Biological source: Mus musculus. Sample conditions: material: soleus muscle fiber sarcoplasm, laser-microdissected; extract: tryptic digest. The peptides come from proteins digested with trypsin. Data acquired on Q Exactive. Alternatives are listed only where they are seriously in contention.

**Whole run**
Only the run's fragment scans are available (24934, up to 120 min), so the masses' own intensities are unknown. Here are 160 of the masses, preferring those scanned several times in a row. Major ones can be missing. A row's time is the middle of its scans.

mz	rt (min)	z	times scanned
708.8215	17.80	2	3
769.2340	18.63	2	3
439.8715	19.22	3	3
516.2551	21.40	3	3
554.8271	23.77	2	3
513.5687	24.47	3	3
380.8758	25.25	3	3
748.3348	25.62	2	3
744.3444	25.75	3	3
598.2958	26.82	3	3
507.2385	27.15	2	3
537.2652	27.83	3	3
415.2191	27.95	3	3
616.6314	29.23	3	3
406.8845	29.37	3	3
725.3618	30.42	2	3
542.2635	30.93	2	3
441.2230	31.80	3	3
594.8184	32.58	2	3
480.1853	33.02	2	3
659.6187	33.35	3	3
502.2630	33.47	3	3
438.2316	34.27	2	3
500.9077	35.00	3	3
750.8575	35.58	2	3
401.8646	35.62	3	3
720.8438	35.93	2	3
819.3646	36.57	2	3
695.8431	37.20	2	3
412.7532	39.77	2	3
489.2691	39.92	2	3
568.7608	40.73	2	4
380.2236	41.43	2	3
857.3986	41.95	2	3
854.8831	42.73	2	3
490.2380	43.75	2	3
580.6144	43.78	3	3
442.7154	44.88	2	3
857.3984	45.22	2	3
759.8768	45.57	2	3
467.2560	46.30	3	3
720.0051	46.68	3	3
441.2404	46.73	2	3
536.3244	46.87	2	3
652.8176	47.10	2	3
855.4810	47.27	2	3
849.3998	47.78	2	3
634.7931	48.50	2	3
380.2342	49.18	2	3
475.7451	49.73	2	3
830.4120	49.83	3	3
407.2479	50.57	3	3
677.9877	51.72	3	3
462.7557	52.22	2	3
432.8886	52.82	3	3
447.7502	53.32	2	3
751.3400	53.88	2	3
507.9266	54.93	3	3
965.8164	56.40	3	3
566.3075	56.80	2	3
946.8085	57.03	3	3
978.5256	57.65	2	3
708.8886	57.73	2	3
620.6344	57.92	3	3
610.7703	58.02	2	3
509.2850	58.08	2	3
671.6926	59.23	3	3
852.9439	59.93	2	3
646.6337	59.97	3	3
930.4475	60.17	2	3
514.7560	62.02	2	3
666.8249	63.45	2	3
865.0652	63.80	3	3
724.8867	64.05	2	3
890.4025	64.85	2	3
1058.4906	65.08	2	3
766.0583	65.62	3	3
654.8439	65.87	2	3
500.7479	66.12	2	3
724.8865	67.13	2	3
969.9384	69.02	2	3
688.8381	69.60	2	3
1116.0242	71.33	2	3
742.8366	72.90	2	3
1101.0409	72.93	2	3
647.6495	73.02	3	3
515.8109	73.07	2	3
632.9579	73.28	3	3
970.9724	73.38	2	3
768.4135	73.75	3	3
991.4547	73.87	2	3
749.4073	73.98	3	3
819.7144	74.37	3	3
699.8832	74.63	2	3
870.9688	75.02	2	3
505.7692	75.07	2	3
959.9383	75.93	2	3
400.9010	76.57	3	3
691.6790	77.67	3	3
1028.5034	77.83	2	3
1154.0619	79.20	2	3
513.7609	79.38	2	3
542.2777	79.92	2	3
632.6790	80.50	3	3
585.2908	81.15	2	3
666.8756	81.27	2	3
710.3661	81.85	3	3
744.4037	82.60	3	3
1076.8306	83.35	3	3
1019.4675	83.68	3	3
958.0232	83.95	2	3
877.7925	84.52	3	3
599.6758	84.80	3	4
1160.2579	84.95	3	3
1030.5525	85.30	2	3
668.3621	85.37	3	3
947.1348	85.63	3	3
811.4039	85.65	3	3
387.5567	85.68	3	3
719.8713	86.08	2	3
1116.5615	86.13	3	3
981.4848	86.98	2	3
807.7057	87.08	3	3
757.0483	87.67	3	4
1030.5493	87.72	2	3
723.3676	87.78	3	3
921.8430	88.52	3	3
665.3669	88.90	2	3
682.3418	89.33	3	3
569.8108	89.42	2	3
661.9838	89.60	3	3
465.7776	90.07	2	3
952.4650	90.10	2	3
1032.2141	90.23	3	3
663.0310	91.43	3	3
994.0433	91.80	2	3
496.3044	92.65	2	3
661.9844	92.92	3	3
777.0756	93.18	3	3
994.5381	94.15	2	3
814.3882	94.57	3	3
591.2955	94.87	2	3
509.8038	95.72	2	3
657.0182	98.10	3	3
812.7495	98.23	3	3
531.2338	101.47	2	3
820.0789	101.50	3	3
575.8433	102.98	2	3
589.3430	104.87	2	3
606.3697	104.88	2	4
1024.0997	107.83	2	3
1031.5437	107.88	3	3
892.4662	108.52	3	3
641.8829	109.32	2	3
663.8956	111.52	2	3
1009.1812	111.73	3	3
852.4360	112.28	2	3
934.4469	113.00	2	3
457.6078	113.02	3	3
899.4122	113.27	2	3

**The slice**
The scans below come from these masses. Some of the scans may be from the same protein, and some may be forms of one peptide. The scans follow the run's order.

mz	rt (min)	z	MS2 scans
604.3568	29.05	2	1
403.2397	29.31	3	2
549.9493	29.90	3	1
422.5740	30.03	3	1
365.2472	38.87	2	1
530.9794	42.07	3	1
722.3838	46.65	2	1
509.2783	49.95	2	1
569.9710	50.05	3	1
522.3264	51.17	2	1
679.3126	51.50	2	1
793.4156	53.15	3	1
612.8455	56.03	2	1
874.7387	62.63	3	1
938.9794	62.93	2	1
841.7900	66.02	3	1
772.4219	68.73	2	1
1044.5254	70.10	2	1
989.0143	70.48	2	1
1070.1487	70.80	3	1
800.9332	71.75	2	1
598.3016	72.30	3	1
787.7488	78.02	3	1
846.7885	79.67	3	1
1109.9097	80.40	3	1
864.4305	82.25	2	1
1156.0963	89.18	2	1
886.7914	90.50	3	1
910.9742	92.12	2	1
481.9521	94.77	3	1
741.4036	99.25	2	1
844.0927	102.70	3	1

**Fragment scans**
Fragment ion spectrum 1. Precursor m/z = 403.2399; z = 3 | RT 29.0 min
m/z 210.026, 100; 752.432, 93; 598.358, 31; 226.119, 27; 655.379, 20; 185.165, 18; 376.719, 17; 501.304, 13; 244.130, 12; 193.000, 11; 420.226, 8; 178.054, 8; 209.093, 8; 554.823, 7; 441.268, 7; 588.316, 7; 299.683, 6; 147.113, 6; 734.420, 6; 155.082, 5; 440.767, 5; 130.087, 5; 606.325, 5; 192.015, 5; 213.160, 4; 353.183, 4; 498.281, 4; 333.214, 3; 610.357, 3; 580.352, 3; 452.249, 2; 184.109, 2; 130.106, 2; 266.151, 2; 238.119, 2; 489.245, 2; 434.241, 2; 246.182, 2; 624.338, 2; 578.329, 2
Leading candidate: VLDKPGPPASVK (prob. 0.99)
Protein: Titin (Ttn, A2ASS6)
Annotation: 130.087 -> y1-NH3 | 147.113 -> y1 | 155.082 -> internal-PG | 185.165 -> a2 | 213.160 -> b2 | 244.130 -> internal-DK | 246.182 -> y2 | 266.151 -> internal-PPA | 299.683 -> y6 2+ | 333.214 -> y3 | 353.183 -> internal-PPAS | 376.719 -> y8 2+ | 420.226 -> internal-PGPPA | 440.767 -> y9 2+ | 452.249 -> internal-PPASV | 498.281 -> y10 2+ | 501.304 -> y5 | 554.823 -> y11 2+ | 580.352 -> y6-H2O | 598.358 -> y6 | 610.357 -> b6 | 655.379 -> y7 | 734.420 -> y8-H2O | 752.432 -> y8

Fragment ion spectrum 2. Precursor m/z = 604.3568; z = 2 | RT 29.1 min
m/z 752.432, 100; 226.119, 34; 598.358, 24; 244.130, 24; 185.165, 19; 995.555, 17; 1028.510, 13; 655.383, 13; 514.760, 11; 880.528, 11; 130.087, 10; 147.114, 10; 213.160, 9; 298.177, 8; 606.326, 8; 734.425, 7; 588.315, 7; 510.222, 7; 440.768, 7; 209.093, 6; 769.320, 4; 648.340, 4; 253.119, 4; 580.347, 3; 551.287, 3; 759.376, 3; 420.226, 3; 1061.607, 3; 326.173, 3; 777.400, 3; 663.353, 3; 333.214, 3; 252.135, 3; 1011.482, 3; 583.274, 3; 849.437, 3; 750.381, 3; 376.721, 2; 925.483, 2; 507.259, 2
Same neutral mass as scan 1, in a different charge state and at about the same time. Shared peaks include that scan's b2, y1, y3, y6, y7, y8, y8 2+ and y9 2+.
Leading candidate: VLDKPGPPASVK (prob. 0.99)
Protein: Titin (Ttn, A2ASS6)
Annotation: 130.087 -> y1-NH3 | 147.114 -> y1 | 185.165 -> a2 | 213.160 -> b2 | 244.130 -> internal-DK | 252.135 -> internal-PGP | 333.214 -> y3 | 376.721 -> y8 2+ | 420.226 -> internal-PGPPA | 440.768 -> y9 2+ | 507.259 -> internal-PGPPAS | 580.347 -> y6-H2O | 598.358 -> y6 | 655.383 -> y7 | 734.425 -> y8-H2O | 752.432 -> y8 | 880.528 -> y9 | 995.555 -> y10 | 1061.607 -> b11

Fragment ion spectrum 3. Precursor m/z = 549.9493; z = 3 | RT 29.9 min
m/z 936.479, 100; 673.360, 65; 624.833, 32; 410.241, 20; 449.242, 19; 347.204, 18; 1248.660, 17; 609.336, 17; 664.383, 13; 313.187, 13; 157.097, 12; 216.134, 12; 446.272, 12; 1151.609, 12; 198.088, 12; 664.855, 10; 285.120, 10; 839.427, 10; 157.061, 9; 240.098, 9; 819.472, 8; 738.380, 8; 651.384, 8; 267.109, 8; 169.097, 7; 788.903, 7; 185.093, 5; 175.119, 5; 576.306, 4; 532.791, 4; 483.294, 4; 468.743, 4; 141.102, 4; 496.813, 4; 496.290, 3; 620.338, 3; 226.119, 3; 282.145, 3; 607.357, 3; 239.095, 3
Leading candidate: AGSSPPSKPTEYVTAR (prob. 0.99)
Protein: Titin (Ttn, A2ASS6)
Annotation: 157.097 -> internal-SP-CO | 175.119 -> y1 | 185.093 -> internal-SP | 198.088 -> b3-H2O | 216.134 -> internal-SK | 282.145 -> internal-SPP | 285.120 -> b4-H2O | 313.187 -> internal-PSK | 347.204 -> y3 | 410.241 -> internal-PPSK | 446.272 -> y4 | 468.743 -> y8 2+ | 532.791 -> y9 2+ | 576.306 -> y10 2+ | 609.336 -> y5 | 624.833 -> y11 2+ | 673.360 -> y12 2+ | 738.380 -> y6 | 788.903 -> y15 2+ | 839.427 -> y7 | 936.479 -> y8 | 1151.609 -> y10 | 1248.660 -> y11

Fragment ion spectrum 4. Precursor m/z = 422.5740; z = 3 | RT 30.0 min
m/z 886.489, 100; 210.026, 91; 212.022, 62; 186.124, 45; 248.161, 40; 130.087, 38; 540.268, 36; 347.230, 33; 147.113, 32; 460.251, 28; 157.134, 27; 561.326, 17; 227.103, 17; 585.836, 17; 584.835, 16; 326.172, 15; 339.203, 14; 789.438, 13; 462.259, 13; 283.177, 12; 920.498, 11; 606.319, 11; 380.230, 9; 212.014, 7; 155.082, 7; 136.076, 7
Leading candidate: PPGKPEVVDVTK (prob. 0.99)
Protein: Titin (Ttn, A2ASS6)
Annotation: 130.087 -> y1-NH3 | 147.113 -> y1 | 155.082 -> internal-PG | 186.124 -> internal-GK | 227.103 -> internal-PE | 248.161 -> y2 | 283.177 -> internal-PGK | 326.172 -> internal-PEV | 347.230 -> y3 | 380.230 -> b4 | 460.251 -> b9 2+ | 462.259 -> y4 | 540.268 -> internal-PEVVD | 561.326 -> y5 | 584.835 -> y11 2+ | 789.438 -> y7 | 886.489 -> y8

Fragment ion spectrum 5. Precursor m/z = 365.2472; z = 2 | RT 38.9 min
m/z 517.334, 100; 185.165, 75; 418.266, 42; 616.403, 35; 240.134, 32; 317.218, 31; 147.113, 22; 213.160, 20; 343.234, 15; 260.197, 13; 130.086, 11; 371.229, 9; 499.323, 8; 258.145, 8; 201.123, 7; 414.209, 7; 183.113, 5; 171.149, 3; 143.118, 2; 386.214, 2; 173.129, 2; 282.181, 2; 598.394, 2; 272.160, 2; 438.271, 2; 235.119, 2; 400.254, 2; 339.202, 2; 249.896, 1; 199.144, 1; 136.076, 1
Leading candidate: LVVTGLK (prob. 0.99)
Protein: Titin (Ttn, A2ASS6)
Annotation: 130.086 -> y1-NH3 | 147.113 -> y1 | 171.149 -> internal-VV-CO | 185.165 -> a2 | 199.144 -> internal-VV | 201.123 -> y4-NH3 2+ | 213.160 -> b2 | 240.134 -> internal-VTG-H2O | 258.145 -> internal-VTG | 260.197 -> y2 | 272.160 -> internal-TGL | 317.218 -> y3 | 371.229 -> internal-VTGL | 400.254 -> y4-H2O | 418.266 -> y4 | 499.323 -> y5-H2O | 517.334 -> y5 | 598.394 -> y6-H2O | 616.403 -> y6

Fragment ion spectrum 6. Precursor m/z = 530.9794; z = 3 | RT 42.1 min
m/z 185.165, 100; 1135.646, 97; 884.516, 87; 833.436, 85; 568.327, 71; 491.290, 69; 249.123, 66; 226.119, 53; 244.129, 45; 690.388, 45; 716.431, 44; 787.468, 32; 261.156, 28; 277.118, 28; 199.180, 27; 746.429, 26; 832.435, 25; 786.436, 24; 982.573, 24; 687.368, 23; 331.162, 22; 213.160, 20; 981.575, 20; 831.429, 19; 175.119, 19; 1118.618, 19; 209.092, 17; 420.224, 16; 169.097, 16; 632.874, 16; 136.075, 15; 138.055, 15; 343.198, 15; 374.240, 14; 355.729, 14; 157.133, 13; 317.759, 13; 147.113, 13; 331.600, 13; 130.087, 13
Against scan 2, the neutral mass is about 383.22 Da heavier. Shared peaks include scan 2's b2 and y1. Shifted by that mass, divided by the ion's charge: scan 2's y3 to 716.431 (y6 here), y6 to 981.575 (y9 here), y8 to 1135.646 (y11 here), y8 2+ to 568.327 (y11 2+ here).
Leading candidate: VLDKPGPPAS(fo)VKINK (prob. 0.50); or VLDKPGPPASVK(fo)INK (prob. 0.40)
The peaks do not settle the modification site.
Protein: Titin (Ttn, A2ASS6)
Annotation under the best match: 130.087 -> y1-NH3 | 147.113 -> y1 | 169.097 -> internal-PA | 185.165 -> a2 | 213.160 -> b2 | 244.129 -> y2-NH3 | 261.156 -> y2 | 343.198 -> internal-S(fo)VK | 374.240 -> y3 | 420.224 -> internal-PGPPA | 491.290 -> y9 2+ | 568.327 -> y11 2+ | 690.388 -> b7-NH3 | 716.431 -> y6 | 746.429 -> y14 2+ | 787.468 -> y7 | 884.516 -> y8 | 981.575 -> y9 | 982.573 -> y9 M+1 | 1118.618 -> y11-NH3 | 1135.646 -> y11

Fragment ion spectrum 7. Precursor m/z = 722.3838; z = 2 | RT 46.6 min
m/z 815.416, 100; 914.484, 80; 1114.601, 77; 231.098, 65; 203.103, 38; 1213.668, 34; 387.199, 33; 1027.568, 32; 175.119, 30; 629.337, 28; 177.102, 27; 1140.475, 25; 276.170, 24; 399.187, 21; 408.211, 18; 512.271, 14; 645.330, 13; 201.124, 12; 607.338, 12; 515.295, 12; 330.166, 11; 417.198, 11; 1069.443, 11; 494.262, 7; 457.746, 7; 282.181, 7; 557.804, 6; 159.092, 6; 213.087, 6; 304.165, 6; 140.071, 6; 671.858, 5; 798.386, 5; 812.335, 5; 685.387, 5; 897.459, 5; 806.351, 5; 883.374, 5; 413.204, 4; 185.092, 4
Leading candidate: TEVSLVWNKPDR (prob. 0.99)
Protein: Titin (Ttn, A2ASS6)
Annotation: 159.092 -> imm(W) | 175.119 -> y1 | 201.124 -> internal-SL | 203.103 -> a2 | 213.087 -> b2-H2O | 231.098 -> b2 | 330.166 -> b3 | 387.199 -> y3 | 399.187 -> b4-H2O | 408.211 -> y6 2+ | 417.198 -> b4 | 457.746 -> y7 2+ | 512.271 -> b5-H2O | 515.295 -> y4 | 557.804 -> y9 2+ | 607.338 -> y10 2+ | 629.337 -> y5 | 671.858 -> y11 2+ | 798.386 -> y6-NH3 | 897.459 -> y7-NH3 | 914.484 -> y7 | 1027.568 -> y8 | 1114.601 -> y9 | 1213.668 -> y10

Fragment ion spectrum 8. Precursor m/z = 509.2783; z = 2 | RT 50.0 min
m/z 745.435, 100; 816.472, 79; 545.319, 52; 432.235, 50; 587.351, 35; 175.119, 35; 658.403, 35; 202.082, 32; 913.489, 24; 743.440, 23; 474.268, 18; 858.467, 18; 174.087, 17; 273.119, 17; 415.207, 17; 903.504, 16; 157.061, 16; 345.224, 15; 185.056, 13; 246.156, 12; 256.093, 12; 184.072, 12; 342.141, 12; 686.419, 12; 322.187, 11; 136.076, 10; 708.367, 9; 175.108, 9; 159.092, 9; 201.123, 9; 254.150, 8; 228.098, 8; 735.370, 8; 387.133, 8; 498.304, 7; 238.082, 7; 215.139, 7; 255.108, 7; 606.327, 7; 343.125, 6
Leading candidate: NSASLIWAR (prob. 0.99)
Protein: Titin (Ttn, A2ASS6)
Annotation: 159.092 -> imm(W) | 174.087 -> a2 | 175.119 -> y1 | 184.072 -> b2-H2O | 185.056 -> b2-NH3 | 201.123 -> internal-SL | 202.082 -> b2 | 246.156 -> y2 | 255.108 -> b3-H2O | 256.093 -> b3-NH3 | 273.119 -> b3 | 342.141 -> b4-H2O | 343.125 -> b4-NH3 | 415.207 -> y3-NH3 | 432.235 -> y3 | 545.319 -> y4 | 658.403 -> y5 | 745.435 -> y6 | 816.472 -> y7 | 903.504 -> y8

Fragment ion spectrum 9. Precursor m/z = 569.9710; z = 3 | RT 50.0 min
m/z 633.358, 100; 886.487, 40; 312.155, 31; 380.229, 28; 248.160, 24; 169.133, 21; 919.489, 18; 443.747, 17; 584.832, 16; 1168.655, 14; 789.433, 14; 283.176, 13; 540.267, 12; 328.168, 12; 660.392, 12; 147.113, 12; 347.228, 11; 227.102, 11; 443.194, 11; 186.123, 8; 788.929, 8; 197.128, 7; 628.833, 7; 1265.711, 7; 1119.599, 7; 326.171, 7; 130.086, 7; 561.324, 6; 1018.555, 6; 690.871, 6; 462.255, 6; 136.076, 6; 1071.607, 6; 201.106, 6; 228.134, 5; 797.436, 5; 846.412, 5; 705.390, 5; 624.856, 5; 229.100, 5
Compared with scan 4, the neutral mass is about 442.19 Da heavier. Recurring here: that scan's y1, y2, y3, y4, y5, y7, y8 and y11 2+.
Leading candidate: MPVDPPGKPEVVDVTK (prob. 0.99)
Protein: Titin (Ttn, A2ASS6)
Annotation: 130.086 -> y1-NH3 | 147.113 -> y1 | 169.133 -> internal-PV-CO | 186.123 -> internal-GK | 197.128 -> internal-PV | 201.106 -> a2 | 227.102 -> internal-PE | 229.100 -> b2 | 248.160 -> y2 | 283.176 -> internal-PGK | 312.155 -> internal-PVD | 326.171 -> internal-PEV | 328.168 -> b3 | 347.228 -> y3 | 380.229 -> internal-PPGK | 443.194 -> b4 | 443.747 -> y8 2+ | 462.255 -> y4 | 540.267 -> internal-PEVVD | 561.324 -> y5 | 584.832 -> y11 2+ | 633.358 -> y12 2+ | 660.392 -> y6 | 690.871 -> y13 2+ | 788.929 -> y15 2+ | 789.433 -> y7 | 886.487 -> y8 | 1071.607 -> y10 | 1168.655 -> y11 | 1265.711 -> y12

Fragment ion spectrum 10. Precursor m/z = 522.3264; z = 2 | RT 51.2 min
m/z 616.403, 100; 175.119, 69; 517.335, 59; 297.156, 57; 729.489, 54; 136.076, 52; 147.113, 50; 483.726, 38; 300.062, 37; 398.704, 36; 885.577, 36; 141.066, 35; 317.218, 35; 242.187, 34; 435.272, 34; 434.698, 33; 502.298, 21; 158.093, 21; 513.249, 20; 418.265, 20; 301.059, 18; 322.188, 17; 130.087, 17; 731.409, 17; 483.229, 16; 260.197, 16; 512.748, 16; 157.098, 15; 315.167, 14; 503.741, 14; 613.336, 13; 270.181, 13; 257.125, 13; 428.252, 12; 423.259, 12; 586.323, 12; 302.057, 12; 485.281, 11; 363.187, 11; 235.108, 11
Against scan 5, the neutral mass is about 314.16 Da heavier. Recurring here: scan 5's y1, y2, y3, y4, y5 and y6.
Leading candidate: GTK(fo)LVVTGLK (prob. 0.90)
Protein: Titin (Ttn, A2ASS6)
Annotation: 130.087 -> y1-NH3 | 141.066 -> b2-H2O | 147.113 -> y1 | 242.187 -> y2-H2O | 260.197 -> y2 | 270.181 -> internal-K(fo)L | 297.156 -> b3-H2O | 315.167 -> b3 | 317.218 -> y3 | 418.265 -> y4 | 428.252 -> b4 | 517.335 -> y5 | 616.403 -> y6 | 729.489 -> y7 | 885.577 -> y8

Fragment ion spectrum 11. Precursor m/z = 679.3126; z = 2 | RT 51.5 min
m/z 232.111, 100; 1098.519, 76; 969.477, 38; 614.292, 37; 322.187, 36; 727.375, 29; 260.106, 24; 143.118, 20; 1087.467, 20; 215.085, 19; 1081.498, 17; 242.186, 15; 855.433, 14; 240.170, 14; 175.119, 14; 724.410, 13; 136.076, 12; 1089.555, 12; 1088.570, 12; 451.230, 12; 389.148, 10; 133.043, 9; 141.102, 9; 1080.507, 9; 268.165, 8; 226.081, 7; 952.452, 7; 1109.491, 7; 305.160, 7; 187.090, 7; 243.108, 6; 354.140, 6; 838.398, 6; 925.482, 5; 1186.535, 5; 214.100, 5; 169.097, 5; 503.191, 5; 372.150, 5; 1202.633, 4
Leading candidate: C(cam)VENQIYEFR (prob. 0.99)
Protein: Titin (Ttn, A2ASS6)
Annotation: 133.043 -> a1 | 136.076 -> imm(Y) | 175.119 -> y1 | 232.111 -> a2 | 243.108 -> internal-NQ | 260.106 -> b2 | 305.160 -> y2-NH3 | 322.187 -> y2 | 354.140 -> internal-ENQ-H2O | 372.150 -> internal-ENQ | 389.148 -> b3 | 451.230 -> y3 | 503.191 -> b4 | 614.292 -> y4 | 727.375 -> y5 | 855.433 -> y6 | 952.452 -> y7-NH3 | 969.477 -> y7 | 1080.507 -> y8-H2O | 1081.498 -> y8-NH3 | 1098.519 -> y8

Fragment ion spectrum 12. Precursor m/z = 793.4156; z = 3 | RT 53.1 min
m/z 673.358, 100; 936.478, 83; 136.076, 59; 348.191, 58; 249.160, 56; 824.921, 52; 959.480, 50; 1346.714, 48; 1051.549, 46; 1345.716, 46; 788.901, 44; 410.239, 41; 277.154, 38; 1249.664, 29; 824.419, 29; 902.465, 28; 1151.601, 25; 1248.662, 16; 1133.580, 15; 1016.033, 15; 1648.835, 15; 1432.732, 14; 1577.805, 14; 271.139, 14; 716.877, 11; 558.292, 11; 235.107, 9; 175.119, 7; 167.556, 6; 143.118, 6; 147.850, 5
Compared with scan 3, the neutral mass is about 730.40 Da heavier. Shared peaks include scan 3's y1, y8, y10, y11, y12 2+ and y15 2+.
Leading candidate: IYALNK(fo)AGSSPPSKPTEYVTAR (prob. 0.90)
Protein: Titin (Ttn, A2ASS6)
Annotation: 136.076 -> imm(Y) | 175.119 -> y1 | 235.107 -> internal-YA | 249.160 -> a2 | 271.139 -> internal-NK(fo) | 277.154 -> b2 | 348.191 -> b3 | 410.239 -> internal-PPSK | 558.292 -> b5-NH3 | 673.358 -> y12 2+ | 716.877 -> y13 2+ | 788.901 -> y15 2+ | 824.419 -> y16 2+ | 824.921 -> y16 2+ M+1 | 902.465 -> y17 2+ | 936.478 -> y8 | 959.480 -> y18 2+ | 1016.033 -> y19 2+ | 1051.549 -> y20 2+ | 1133.580 -> y10-H2O | 1151.601 -> y10 | 1248.662 -> y11 | 1345.716 -> y12 | 1346.714 -> y12 M+1 | 1432.732 -> y13

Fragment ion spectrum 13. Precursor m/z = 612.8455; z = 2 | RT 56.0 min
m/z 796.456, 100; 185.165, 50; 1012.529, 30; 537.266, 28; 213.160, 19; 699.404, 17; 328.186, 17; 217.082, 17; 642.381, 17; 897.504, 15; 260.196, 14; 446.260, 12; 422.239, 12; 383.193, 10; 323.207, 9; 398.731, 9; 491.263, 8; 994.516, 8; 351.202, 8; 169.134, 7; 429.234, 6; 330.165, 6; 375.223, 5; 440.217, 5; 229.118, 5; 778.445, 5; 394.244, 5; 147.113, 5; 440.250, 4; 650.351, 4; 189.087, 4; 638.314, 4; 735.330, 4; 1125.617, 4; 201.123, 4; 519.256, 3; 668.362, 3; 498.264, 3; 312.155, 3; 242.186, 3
Leading candidate: VLDTPGPVADLK (prob. 0.99)
Protein: Titin (Ttn, A2ASS6)
Annotation: 147.113 -> y1 | 185.165 -> a2 | 189.087 -> internal-DT-CO | 201.123 -> internal-LD-CO | 213.160 -> b2 | 217.082 -> internal-DT | 229.118 -> internal-LD | 242.186 -> y2-H2O | 260.196 -> y2 | 312.155 -> internal-LDT-H2O | 328.186 -> b3 | 330.165 -> internal-LDT | 351.202 -> internal-PGPV | 375.223 -> y3 | 383.193 -> internal-PVAD | 398.731 -> y8 2+ | 422.239 -> internal-PGPVA | 429.234 -> b4 | 440.250 -> y9-H2O 2+ | 446.260 -> y4 | 537.266 -> internal-PGPVAD | 642.381 -> y6 | 699.404 -> y7 | 778.445 -> y8-H2O | 796.456 -> y8 | 897.504 -> y9 | 994.516 -> y10-H2O | 1012.529 -> y10 | 1125.617 -> y11

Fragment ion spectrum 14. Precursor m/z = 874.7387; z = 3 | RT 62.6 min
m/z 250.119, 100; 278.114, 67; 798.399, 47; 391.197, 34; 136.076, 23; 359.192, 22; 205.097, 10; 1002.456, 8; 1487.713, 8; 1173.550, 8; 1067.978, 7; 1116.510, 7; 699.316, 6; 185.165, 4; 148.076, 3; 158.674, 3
Leading candidate: (cam)-GYIVEMQEEGTTDWKPVNEPDK (prob. 0.35)
Protein: Titin (Ttn, A2ASS6), if the peptide is right
Annotation: 136.076 -> imm(Y) | 250.119 -> a2 | 278.114 -> b2 | 359.192 -> y3 | 391.197 -> b3 | 798.399 -> y7 | 1002.456 -> y17 2+ | 1116.510 -> y19 2+

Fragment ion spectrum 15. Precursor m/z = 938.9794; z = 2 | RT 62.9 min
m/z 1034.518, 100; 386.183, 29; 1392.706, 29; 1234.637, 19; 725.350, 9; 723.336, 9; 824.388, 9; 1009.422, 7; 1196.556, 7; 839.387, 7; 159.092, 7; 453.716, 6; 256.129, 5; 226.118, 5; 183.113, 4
Leading candidate: WAQVSATVPITSC(cam)TVEK (prob. 0.90)
Protein: Titin (Ttn, A2ASS6)
Annotation: 159.092 -> imm(W) | 386.183 -> b3 | 723.336 -> y6 | 824.388 -> y7 | 1034.518 -> y9 | 1234.637 -> y11 | 1392.706 -> y13

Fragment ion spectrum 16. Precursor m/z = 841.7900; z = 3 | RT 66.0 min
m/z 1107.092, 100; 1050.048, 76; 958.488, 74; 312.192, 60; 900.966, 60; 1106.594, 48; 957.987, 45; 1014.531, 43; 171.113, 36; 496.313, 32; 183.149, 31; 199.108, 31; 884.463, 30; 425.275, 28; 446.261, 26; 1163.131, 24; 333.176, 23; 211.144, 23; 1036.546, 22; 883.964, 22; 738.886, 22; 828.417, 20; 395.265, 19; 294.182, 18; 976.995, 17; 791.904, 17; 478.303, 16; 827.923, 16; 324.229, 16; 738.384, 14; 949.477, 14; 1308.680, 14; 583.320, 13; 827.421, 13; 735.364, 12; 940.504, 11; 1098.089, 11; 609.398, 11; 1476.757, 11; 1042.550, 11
Leading candidate: TPILAINPIDRPGEPENLHIADK (prob. 0.99)
Protein: Titin (Ttn, A2ASS6)
Annotation: 171.113 -> a2 | 183.149 -> internal-PI-CO | 199.108 -> b2 | 211.144 -> internal-PI | 294.182 -> b3-H2O | 312.192 -> b3 | 324.229 -> internal-PIL | 333.176 -> y3 | 395.265 -> internal-PILA | 425.275 -> b4 | 446.261 -> y4 | 478.303 -> b5-H2O | 496.313 -> b5 | 583.320 -> y5 | 609.398 -> b6 | 738.384 -> y13 2+ | 738.886 -> y13 2+ M+1 | 900.966 -> y16 2+ | 949.477 -> y17-NH3 2+ | 957.987 -> y17 2+ | 958.488 -> y17 2+ M+1 | 1014.531 -> y18 2+ | 1036.546 -> y9 | 1050.048 -> y19 2+ | 1106.594 -> y20 2+ | 1107.092 -> y20 2+ M+1 | 1163.131 -> y21 2+

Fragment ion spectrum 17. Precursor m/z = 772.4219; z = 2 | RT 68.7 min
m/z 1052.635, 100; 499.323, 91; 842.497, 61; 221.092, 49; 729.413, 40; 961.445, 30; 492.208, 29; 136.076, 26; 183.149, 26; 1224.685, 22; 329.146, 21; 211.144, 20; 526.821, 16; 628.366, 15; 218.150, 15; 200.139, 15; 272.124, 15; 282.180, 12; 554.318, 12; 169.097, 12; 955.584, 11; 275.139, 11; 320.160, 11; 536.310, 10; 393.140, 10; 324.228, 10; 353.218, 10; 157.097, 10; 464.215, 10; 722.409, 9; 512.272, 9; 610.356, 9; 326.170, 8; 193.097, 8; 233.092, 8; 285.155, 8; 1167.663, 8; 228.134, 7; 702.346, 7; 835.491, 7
Leading candidate: YGVGDPILTEPAIAK (prob. 0.99)
Protein: Titin (Ttn, A2ASS6)
Annotation: 136.076 -> imm(Y) | 157.097 -> internal-GV | 169.097 -> internal-PA | 183.149 -> internal-PI-CO | 193.097 -> a2 | 200.139 -> y2-H2O | 211.144 -> internal-PI | 218.150 -> y2 | 221.092 -> b2 | 272.124 -> internal-VGD | 282.180 -> internal-PAI | 320.160 -> b3 | 324.228 -> internal-PIL | 326.170 -> internal-DPI | 329.146 -> internal-GVGD | 353.218 -> internal-PAIA | 464.215 -> a5 | 492.208 -> b5 | 499.323 -> y5 | 526.821 -> y10 2+ | 554.318 -> internal-PILTE | 610.356 -> y6-H2O | 628.366 -> y6 | 702.346 -> b7 | 729.413 -> y7 | 842.497 -> y8 | 955.584 -> y9 | 1052.635 -> y10 | 1167.663 -> y11 | 1224.685 -> y12

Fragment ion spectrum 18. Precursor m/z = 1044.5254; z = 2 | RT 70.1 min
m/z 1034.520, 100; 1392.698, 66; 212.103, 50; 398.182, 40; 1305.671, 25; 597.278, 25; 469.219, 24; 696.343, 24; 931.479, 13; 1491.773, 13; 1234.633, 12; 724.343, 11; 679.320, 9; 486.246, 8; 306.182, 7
Compared with scan 15, this peptide measures about 211.09 Da heavier. Shared peaks include scan 15's y9, y11 and y13. Shifted by that mass: scan 15's b3 to 597.278 (b5 here).
Leading candidate: PNWAQVSATVPITSC(cam)TVEK (prob. 0.90)
Protein: Titin (Ttn, A2ASS6)
Annotation: 212.103 -> b2 | 398.182 -> b3 | 469.219 -> b4 | 597.278 -> b5 | 679.320 -> b6-NH3 | 696.343 -> b6 | 1034.520 -> y9 | 1234.633 -> y11 | 1305.671 -> y12 | 1392.698 -> y13 | 1491.773 -> y14

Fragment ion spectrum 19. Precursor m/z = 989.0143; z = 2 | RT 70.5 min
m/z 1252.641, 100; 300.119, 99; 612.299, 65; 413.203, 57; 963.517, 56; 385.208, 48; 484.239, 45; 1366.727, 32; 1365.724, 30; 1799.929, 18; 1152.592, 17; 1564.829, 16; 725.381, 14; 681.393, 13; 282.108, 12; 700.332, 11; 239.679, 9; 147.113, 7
Leading candidate: PSDIAQITSTPTSSMLTVK (prob. 0.90)
Protein: Titin (Ttn, A2ASS6)
Annotation: 147.113 -> y1 | 282.108 -> b3-H2O | 300.119 -> b3 | 385.208 -> a4 | 413.203 -> b4 | 484.239 -> b5 | 612.299 -> b6 | 725.381 -> b7 | 963.517 -> y9 | 1252.641 -> y12 | 1365.724 -> y13 | 1366.727 -> y13 M+1 | 1564.829 -> y15

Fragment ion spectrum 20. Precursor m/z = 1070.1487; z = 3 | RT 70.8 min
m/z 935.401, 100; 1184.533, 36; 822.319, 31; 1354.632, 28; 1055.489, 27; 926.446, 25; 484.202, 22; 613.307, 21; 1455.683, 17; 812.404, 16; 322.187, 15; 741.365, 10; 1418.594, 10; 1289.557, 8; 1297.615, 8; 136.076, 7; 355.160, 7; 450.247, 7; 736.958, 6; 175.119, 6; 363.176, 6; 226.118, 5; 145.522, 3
Leading candidate: C(cam)N(-nh3)TTPHQIPQEEYTATGLEENAQYQFR (prob. 0.50); or C(cam)NTTPHQ(-nh3)IPQEEYTATGLEENAQYQFR (prob. 0.20)
The peaks do not settle the modification site.
Protein: Titin (Ttn, A2ASS6), if the peptide is right
Annotation under the best match: 136.076 -> imm(Y) | 175.119 -> y1 | 226.118 -> internal-PQ | 322.187 -> y2 | 355.160 -> internal-PQE | 363.176 -> internal-PHQ | 450.247 -> y3 | 484.202 -> internal-PQEE | 613.307 -> y4 | 741.365 -> y5 | 812.404 -> y6 | 822.319 -> b7 | 926.446 -> y7 | 935.401 -> b8 | 1055.489 -> y8 | 1184.533 -> y9 | 1289.557 -> b11 | 1297.615 -> y10 | 1354.632 -> y11 | 1418.594 -> b12 | 1455.683 -> y12

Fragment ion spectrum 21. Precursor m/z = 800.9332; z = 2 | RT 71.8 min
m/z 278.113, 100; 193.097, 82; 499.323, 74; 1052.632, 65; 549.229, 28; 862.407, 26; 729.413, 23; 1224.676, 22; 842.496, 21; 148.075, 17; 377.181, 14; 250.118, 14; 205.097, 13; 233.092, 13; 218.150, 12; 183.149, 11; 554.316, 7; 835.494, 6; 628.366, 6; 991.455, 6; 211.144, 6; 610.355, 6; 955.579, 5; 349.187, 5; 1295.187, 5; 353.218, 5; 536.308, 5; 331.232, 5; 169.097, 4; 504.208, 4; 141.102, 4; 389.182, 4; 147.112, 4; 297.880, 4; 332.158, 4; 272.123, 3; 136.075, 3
Compared with scan 17, this peptide measures about 57.02 Da heavier. Shared peaks include scan 17's y2, y5, y6, y7, y8, y9, y10 and y12. Shifted by that mass: scan 17's b2 to 278.113, b3 to 377.181, b5 to 549.229.
Leading candidate: (cam)-YGVGDPILTEPAIAK (prob. 0.75)
Protein: Titin (Ttn, A2ASS6), if the peptide is right
Annotation: 136.075 -> imm(Y) | 141.102 -> internal-PA-CO | 147.112 -> y1 | 169.097 -> internal-PA | 183.149 -> internal-PI-CO | 193.097 -> a1 | 211.144 -> internal-PI | 218.150 -> y2 | 250.118 -> a2 | 272.123 -> internal-VGD | 278.113 -> b2 | 331.232 -> y3 | 349.187 -> a3 | 353.218 -> internal-PAIA | 377.181 -> b3 | 499.323 -> y5 | 549.229 -> b5 | 554.316 -> internal-PILTE | 610.355 -> y6-H2O | 628.366 -> y6 | 729.413 -> y7 | 842.496 -> y8 | 955.579 -> y9 | 1052.632 -> y10 | 1224.676 -> y12

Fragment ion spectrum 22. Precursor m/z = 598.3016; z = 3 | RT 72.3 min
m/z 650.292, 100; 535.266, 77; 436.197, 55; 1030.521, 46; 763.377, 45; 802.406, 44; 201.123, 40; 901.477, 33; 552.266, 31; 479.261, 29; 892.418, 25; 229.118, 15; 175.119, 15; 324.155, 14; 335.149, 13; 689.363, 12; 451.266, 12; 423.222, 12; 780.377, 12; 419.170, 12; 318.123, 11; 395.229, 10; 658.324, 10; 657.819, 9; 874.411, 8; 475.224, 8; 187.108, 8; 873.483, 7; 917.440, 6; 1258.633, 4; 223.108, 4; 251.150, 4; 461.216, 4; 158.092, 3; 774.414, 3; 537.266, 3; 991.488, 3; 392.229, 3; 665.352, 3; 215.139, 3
Leading candidate: DILHPPEVELDVTC(cam)R (prob. 0.99)
Protein: Titin (Ttn, A2ASS6)
Annotation: 158.092 -> y1-NH3 | 175.119 -> y1 | 201.123 -> a2 | 229.118 -> b2 | 251.150 -> internal-LH | 318.123 -> y2-NH3 | 324.155 -> internal-PPE | 335.149 -> y2 | 419.170 -> y3-NH3 | 423.222 -> internal-PPEV | 436.197 -> y3 | 451.266 -> a4 | 461.216 -> internal-HPPE | 479.261 -> b4 | 535.266 -> y4 | 552.266 -> internal-PPEVE | 650.292 -> y5 | 657.819 -> y11 2+ | 658.324 -> y11 2+ M+1 | 665.352 -> internal-PPEVEL | 763.377 -> y6 | 774.414 -> a7 | 802.406 -> b7 | 873.483 -> a8 | 874.411 -> y7-H2O | 892.418 -> y7 | 901.477 -> b8 | 991.488 -> y8 | 1030.521 -> b9 | 1258.633 -> b11

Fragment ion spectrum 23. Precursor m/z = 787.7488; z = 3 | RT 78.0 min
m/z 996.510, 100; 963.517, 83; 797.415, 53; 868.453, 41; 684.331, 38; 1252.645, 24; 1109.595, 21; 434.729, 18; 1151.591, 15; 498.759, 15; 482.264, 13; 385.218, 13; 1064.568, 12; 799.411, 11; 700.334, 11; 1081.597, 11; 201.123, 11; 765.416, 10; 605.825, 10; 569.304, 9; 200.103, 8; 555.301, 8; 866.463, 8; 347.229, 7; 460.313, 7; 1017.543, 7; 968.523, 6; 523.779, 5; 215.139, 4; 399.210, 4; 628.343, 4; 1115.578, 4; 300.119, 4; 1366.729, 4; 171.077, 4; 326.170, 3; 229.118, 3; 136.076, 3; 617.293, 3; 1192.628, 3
Compared with scan 19, the neutral mass is about 384.21 Da heavier. The peaks in common include scan 19's y9 and y12. Moved by the same mass: that scan's b3 to 684.331 (b6 here), b4 to 797.415 (b7 here), b5 to 868.453 (b8 here), b6 to 996.510 (b9 here), b7 to 1109.595 (b10 here).
Leading candidate: DIRPSDIAQITSTPTSSMLTVK (prob. 0.99)
Protein: Titin (Ttn, A2ASS6)
Annotation: 200.103 -> internal-AQ | 201.123 -> a2 | 215.139 -> internal-IT | 229.118 -> b2 | 300.119 -> internal-PSD | 347.229 -> y3 | 385.218 -> b3 | 399.210 -> b7 2+ | 434.729 -> b8 2+ | 460.313 -> y4 | 498.759 -> b9 2+ | 523.779 -> y10-H2O 2+ | 555.301 -> b10 2+ | 569.304 -> b5 | 605.825 -> b11 2+ | 617.293 -> internal-PTSSML | 684.331 -> b6 | 765.416 -> y7 | 797.415 -> b7 | 866.463 -> y8 | 868.453 -> b8 | 963.517 -> y9 | 996.510 -> b9 | 1064.568 -> y10 | 1081.597 -> a10 | 1109.595 -> b10 | 1151.591 -> y11 | 1192.628 -> b11-H2O | 1252.645 -> y12

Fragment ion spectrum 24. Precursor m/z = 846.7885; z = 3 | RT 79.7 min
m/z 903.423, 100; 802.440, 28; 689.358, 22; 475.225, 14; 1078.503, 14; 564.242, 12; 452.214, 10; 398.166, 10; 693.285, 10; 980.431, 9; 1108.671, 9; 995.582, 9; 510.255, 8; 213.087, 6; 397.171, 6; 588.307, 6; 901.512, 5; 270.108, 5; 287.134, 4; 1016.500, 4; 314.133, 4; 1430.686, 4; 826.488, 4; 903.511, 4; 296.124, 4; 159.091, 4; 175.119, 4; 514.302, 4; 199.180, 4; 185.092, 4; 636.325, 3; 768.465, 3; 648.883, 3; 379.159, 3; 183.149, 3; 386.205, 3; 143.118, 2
Leading candidate: VKAENIIGLGLPDTTIPIEC(cam)QEK (prob. 0.90)
Protein: Titin (Ttn, A2ASS6)
Annotation: 185.092 -> internal-PD-CO | 213.087 -> internal-PD | 296.124 -> internal-PDT-H2O | 314.133 -> internal-PDT | 386.205 -> y3-H2O | 452.214 -> y7 2+ | 564.242 -> y4 | 693.285 -> y5 | 768.465 -> b7 | 903.423 -> y7 | 995.582 -> b10 | 1016.500 -> y8 | 1108.671 -> b11 | 1430.686 -> y12

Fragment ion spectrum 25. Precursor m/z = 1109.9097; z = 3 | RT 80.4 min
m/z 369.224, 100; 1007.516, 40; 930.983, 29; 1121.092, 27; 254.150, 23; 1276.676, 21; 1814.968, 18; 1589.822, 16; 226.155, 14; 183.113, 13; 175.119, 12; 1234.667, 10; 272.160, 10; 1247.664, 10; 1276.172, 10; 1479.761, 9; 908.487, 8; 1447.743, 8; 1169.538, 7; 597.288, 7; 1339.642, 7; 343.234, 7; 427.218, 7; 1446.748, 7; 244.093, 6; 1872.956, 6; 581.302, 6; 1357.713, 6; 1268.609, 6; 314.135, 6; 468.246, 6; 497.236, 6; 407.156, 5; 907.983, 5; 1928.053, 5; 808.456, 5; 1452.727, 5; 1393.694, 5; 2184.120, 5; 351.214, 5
Leading candidate: VTAVNEYGPGVPTDIPKPVLASDPLSEPDPPR (prob. 0.90)
Protein: Titin (Ttn, A2ASS6)
Annotation: 175.119 -> y1 | 183.113 -> b2-H2O | 226.155 -> internal-PK | 244.093 -> internal-NE | 254.150 -> b3-H2O | 272.160 -> b3 | 314.135 -> internal-PTD | 351.214 -> y3-H2O | 369.224 -> y3 | 407.156 -> internal-NEY | 427.218 -> internal-PTDI | 468.246 -> b5-NH3 | 581.302 -> y5 | 597.288 -> b6-NH3 | 907.983 -> y17 2+ | 908.487 -> y17 2+ M+1 | 1007.516 -> y9 | 1121.092 -> y21 2+ | 1247.664 -> y24 2+ | 1268.609 -> b13-NH3 | 1276.172 -> y25 2+ | 1276.676 -> y25 2+ M+1 | 1357.713 -> y26 2+ | 1393.694 -> y13 | 1589.822 -> y15 | 1814.968 -> y17 | 1928.053 -> y18

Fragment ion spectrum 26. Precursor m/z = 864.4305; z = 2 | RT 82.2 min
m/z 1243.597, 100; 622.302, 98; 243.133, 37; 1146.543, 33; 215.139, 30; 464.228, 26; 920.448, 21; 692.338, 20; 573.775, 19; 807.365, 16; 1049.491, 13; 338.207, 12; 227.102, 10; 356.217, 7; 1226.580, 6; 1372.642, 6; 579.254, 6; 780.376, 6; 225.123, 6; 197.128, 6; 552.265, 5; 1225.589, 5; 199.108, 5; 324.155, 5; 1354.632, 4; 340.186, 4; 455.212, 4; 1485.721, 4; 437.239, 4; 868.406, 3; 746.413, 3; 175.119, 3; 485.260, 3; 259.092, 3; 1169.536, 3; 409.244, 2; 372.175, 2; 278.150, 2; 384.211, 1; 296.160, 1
Leading candidate: EILEPPEIDLDASMR (prob. 0.99)
Protein: Titin (Ttn, A2ASS6)
Annotation: 175.119 -> y1 | 199.108 -> internal-EP-CO | 215.139 -> a2 | 225.123 -> b2-H2O | 227.102 -> internal-EP | 243.133 -> b2 | 324.155 -> internal-EPP | 338.207 -> b3-H2O | 340.186 -> internal-LEP | 356.217 -> b3 | 437.239 -> internal-LEPP | 455.212 -> internal-PEID | 464.228 -> y4 | 485.260 -> b4 | 552.265 -> internal-PPEID | 573.775 -> y10 2+ | 579.254 -> y5 | 622.302 -> y11 2+ | 692.338 -> y6 | 807.365 -> y7 | 920.448 -> y8 | 1049.491 -> y9 | 1146.543 -> y10 | 1225.589 -> y11-H2O | 1226.580 -> y11-NH3 | 1243.597 -> y11 | 1354.632 -> y12-H2O | 1372.642 -> y12 | 1485.721 -> y13

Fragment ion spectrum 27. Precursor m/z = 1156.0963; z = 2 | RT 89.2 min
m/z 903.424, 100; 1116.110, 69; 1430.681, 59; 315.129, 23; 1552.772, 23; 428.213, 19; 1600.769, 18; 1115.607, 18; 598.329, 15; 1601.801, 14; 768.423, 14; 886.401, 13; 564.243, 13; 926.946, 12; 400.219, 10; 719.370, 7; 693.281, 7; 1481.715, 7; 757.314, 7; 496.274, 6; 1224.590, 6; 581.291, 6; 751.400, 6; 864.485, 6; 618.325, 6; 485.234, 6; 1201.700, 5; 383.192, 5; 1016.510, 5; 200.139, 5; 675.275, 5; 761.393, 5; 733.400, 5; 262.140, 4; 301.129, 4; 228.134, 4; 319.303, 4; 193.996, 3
Against scan 24, the neutral mass is about 227.17 Da lighter. The peaks in common include that scan's y4, y5, y7, y8 and y12. Moved by the same mass: scan 24's b10 to 768.423 (b8 here).
Leading candidate: AENIIGLGLPDTTIPIEC(cam)QEK (prob. 0.98)
Protein: Titin (Ttn, A2ASS6)
Annotation: 200.139 -> internal-NI-CO | 228.134 -> internal-NI | 315.129 -> b3 | 383.192 -> internal-GLPD | 400.219 -> a4 | 428.213 -> b4 | 564.243 -> y4 | 581.291 -> b6-NH3 | 675.275 -> y5-H2O | 693.281 -> y5 | 751.400 -> b8-NH3 | 757.314 -> internal-PIEC(cam)QE | 768.423 -> b8 | 864.485 -> b9-NH3 | 886.401 -> y7-NH3 | 903.424 -> y7 | 1016.510 -> y8 | 1430.681 -> y12 | 1600.769 -> y14

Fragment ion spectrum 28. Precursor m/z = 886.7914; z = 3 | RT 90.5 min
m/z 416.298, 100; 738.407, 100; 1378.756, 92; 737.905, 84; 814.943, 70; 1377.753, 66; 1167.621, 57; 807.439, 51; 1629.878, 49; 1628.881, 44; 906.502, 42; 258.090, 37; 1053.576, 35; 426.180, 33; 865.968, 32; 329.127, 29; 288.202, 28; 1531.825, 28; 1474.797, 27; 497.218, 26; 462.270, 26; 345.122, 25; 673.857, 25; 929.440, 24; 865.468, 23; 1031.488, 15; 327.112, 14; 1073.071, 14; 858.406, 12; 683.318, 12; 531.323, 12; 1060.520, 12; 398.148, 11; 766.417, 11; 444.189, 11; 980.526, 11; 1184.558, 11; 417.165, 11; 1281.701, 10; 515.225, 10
Leading candidate: APC(cam)SVSVLDTPGPPINFVFEDIRK (prob. 0.99)
Protein: Titin (Ttn, A2ASS6)
Annotation: 258.090 -> internal-PC(cam) | 327.112 -> internal-PC(cam)S-H2O | 329.127 -> b3 | 345.122 -> internal-PC(cam)S | 398.148 -> b4-H2O | 416.298 -> y3 | 444.189 -> internal-PC(cam)SV | 462.270 -> internal-PGPPI | 497.218 -> b5-H2O | 515.225 -> b5 | 531.323 -> y4 | 683.318 -> b7-H2O | 737.905 -> y12 2+ | 738.407 -> y12 2+ M+1 | 766.417 -> y13 2+ | 807.439 -> y6 | 814.943 -> y14 2+ | 865.468 -> y15 2+ | 865.968 -> y15 2+ M+1 | 906.502 -> y7 | 929.440 -> b9 | 1053.576 -> y8 | 1167.621 -> y9 | 1184.558 -> b12 | 1377.753 -> y11 | 1378.756 -> y11 M+1 | 1474.797 -> y12 | 1531.825 -> y13 | 1628.881 -> y14 | 1629.878 -> y14 M+1

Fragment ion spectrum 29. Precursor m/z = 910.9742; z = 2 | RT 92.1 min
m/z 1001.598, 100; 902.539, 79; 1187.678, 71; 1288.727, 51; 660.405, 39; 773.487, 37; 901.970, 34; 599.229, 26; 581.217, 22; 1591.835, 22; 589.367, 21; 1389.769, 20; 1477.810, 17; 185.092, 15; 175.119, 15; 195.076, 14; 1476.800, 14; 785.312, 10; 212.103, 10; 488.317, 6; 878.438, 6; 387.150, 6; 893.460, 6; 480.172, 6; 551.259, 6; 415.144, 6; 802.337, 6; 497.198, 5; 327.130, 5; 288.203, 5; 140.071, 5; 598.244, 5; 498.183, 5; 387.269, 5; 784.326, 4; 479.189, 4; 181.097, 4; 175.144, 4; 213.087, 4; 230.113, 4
Leading candidate: QTDSTTWVELATTVIR (prob. 0.99)
Protein: Titin (Ttn, A2ASS6)
Annotation: 175.119 -> y1 | 212.103 -> b2-H2O | 213.087 -> b2-NH3 | 230.113 -> b2 | 288.203 -> y2 | 327.130 -> b3-H2O | 387.269 -> y3 | 415.144 -> b4-NH3 | 488.317 -> y4 | 589.367 -> y5 | 660.405 -> y6 | 773.487 -> y7 | 802.337 -> b7-H2O | 901.970 -> precursor-H2O 2+ | 902.539 -> y8 | 1001.598 -> y9 | 1187.678 -> y10 | 1288.727 -> y11 | 1389.769 -> y12 | 1476.800 -> y13 | 1477.810 -> y13 M+1 | 1591.835 -> y14

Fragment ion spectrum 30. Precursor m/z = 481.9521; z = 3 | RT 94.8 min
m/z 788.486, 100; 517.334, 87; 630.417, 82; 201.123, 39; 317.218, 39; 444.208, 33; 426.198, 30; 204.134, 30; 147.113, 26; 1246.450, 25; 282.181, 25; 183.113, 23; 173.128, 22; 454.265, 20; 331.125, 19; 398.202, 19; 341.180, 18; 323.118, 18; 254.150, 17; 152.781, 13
Leading candidate: AGDSIVLSAISILGK (prob. 0.99)
Protein: Titin (Ttn, A2ASS6)
Annotation: 147.113 -> y1 | 173.128 -> internal-SI-CO | 183.113 -> internal-SI-H2O | 201.123 -> internal-SI | 204.134 -> y2 | 317.218 -> y3 | 331.125 -> b4 | 426.198 -> b5-H2O | 444.208 -> b5 | 517.334 -> y5 | 630.417 -> y6 | 788.486 -> y8

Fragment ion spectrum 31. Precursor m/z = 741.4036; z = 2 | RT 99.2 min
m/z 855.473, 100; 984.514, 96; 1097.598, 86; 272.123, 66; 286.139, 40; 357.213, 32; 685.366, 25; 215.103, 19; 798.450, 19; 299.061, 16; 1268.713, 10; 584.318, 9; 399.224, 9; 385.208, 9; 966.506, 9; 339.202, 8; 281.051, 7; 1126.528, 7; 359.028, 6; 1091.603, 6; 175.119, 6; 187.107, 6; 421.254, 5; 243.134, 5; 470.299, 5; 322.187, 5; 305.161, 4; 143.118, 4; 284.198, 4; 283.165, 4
Leading candidate: VDGLLEGLTYVFR (prob. 0.99)
Protein: Titin (Ttn, A2ASS6)
Annotation: 175.119 -> y1 | 187.107 -> a2 | 215.103 -> b2 | 243.134 -> internal-LE | 272.123 -> b3 | 284.198 -> internal-GLL | 286.139 -> internal-DGL | 305.161 -> y2-NH3 | 322.187 -> y2 | 357.213 -> a4 | 385.208 -> b4 | 399.224 -> internal-DGLL | 421.254 -> y3 | 584.318 -> y4 | 685.366 -> y5 | 798.450 -> y6 | 855.473 -> y7 | 966.506 -> y8-H2O | 984.514 -> y8 | 1097.598 -> y9

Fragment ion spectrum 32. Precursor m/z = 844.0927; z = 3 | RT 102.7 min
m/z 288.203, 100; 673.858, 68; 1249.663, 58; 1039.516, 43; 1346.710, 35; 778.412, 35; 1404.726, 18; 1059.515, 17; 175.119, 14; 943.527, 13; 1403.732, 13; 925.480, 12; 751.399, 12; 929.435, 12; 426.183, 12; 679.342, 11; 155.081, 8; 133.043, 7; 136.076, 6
Compared with scan 28, this peptide measures about 128.10 Da lighter. The peaks in common include that scan's b9. Shifted by that mass: scan 28's y3 to 288.203 (y2 here), y6 to 679.342 (y5 here), y7 to 778.412 (y6 here), y8 to 925.480 (y7 here), y9 to 1039.516 (y8 here).
Leading candidate: APC(cam)SVSVLDTPGPPINFVFEDIR (prob. 0.90)
Protein: Titin (Ttn, A2ASS6)
Annotation: 133.043 -> imm(C(cam)) | 155.081 -> internal-PG | 175.119 -> y1 | 288.203 -> y2 | 673.858 -> y11 2+ | 679.342 -> y5 | 778.412 -> y6 | 925.480 -> y7 | 929.435 -> b9 | 1039.516 -> y8 | 1249.663 -> y10 | 1346.710 -> y11 | 1403.732 -> y12 | 1404.726 -> y12 M+1

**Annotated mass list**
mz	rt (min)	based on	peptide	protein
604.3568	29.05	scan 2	VLDKPGPPASVK	Ttn
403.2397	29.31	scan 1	VLDKPGPPASVK	Ttn
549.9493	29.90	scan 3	AGSSPPSKPTEYVTAR	Ttn
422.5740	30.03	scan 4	PPGKPEVVDVTK	Ttn
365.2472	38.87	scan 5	LVVTGLK	Ttn
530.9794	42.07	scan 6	VLDKPGPPAS(fo)VKINK (site uncertain)	Ttn
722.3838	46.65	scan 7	TEVSLVWNKPDR	Ttn
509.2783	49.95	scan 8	NSASLIWAR	Ttn
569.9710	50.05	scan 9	MPVDPPGKPEVVDVTK	Ttn
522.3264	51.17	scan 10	GTK(fo)LVVTGLK	Ttn
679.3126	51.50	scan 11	C(cam)VENQIYEFR	Ttn
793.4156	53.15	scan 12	IYALNK(fo)AGSSPPSKPTEYVTAR	Ttn
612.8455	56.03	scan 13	VLDTPGPVADLK	Ttn
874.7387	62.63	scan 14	(cam)-GYIVEMQEEGTTDWKPVNEPDK (only a guess)	Ttn, if the peptide is right
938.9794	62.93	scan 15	WAQVSATVPITSC(cam)TVEK	Ttn
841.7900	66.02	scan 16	TPILAINPIDRPGEPENLHIADK	Ttn
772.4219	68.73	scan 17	YGVGDPILTEPAIAK	Ttn
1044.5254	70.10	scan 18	PNWAQVSATVPITSC(cam)TVEK	Ttn
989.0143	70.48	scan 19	PSDIAQITSTPTSSMLTVK	Ttn
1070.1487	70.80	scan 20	C(cam)N(-nh3)TTPHQIPQEEYTATGLEENAQYQFR (only a guess)	Ttn, if the peptide is right
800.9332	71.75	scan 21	(cam)-YGVGDPILTEPAIAK (uncertain)	Ttn, if the peptide is right
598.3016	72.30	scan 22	DILHPPEVELDVTC(cam)R	Ttn
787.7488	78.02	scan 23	DIRPSDIAQITSTPTSSMLTVK	Ttn
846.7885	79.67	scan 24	VKAENIIGLGLPDTTIPIEC(cam)QEK	Ttn
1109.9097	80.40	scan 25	VTAVNEYGPGVPTDIPKPVLASDPLSEPDPPR	Ttn
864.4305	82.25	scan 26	EILEPPEIDLDASMR	Ttn
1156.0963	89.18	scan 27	AENIIGLGLPDTTIPIEC(cam)QEK	Ttn
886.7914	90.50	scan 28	APC(cam)SVSVLDTPGPPINFVFEDIRK	Ttn
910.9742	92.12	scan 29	QTDSTTWVELATTVIR	Ttn
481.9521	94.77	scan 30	AGDSIVLSAISILGK	Ttn
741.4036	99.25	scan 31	VDGLLEGLTYVFR	Ttn
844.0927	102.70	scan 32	APC(cam)SVSVLDTPGPPINFVFEDIR	Ttn

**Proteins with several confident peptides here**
- Scans 1, 2, 3, 4, 5, 6, 7, 8, 9, 10, 11, 12, 13, 15, 16, 17, 18, 19, 22, 23, 24, 25, 26, 27, 28, 29, 30, 31 and 32: 28 peptides of Titin (Ttn, A2ASS6). These scans cover residues 16581-16604, 16752-16764, 18266-18275, 19213-19224, 19271-19293, 19690-19704, 19879-19901, 19954-19963, 20388-20402, 20484-20495, 20561-20592, 20955-21001, 21174-21188, 21222-21240, 21257-21271, 22181-22195, 22208-22229 and 22989-23004 of its 35213 residues. Scans 14, 20 and 21 may belong here too.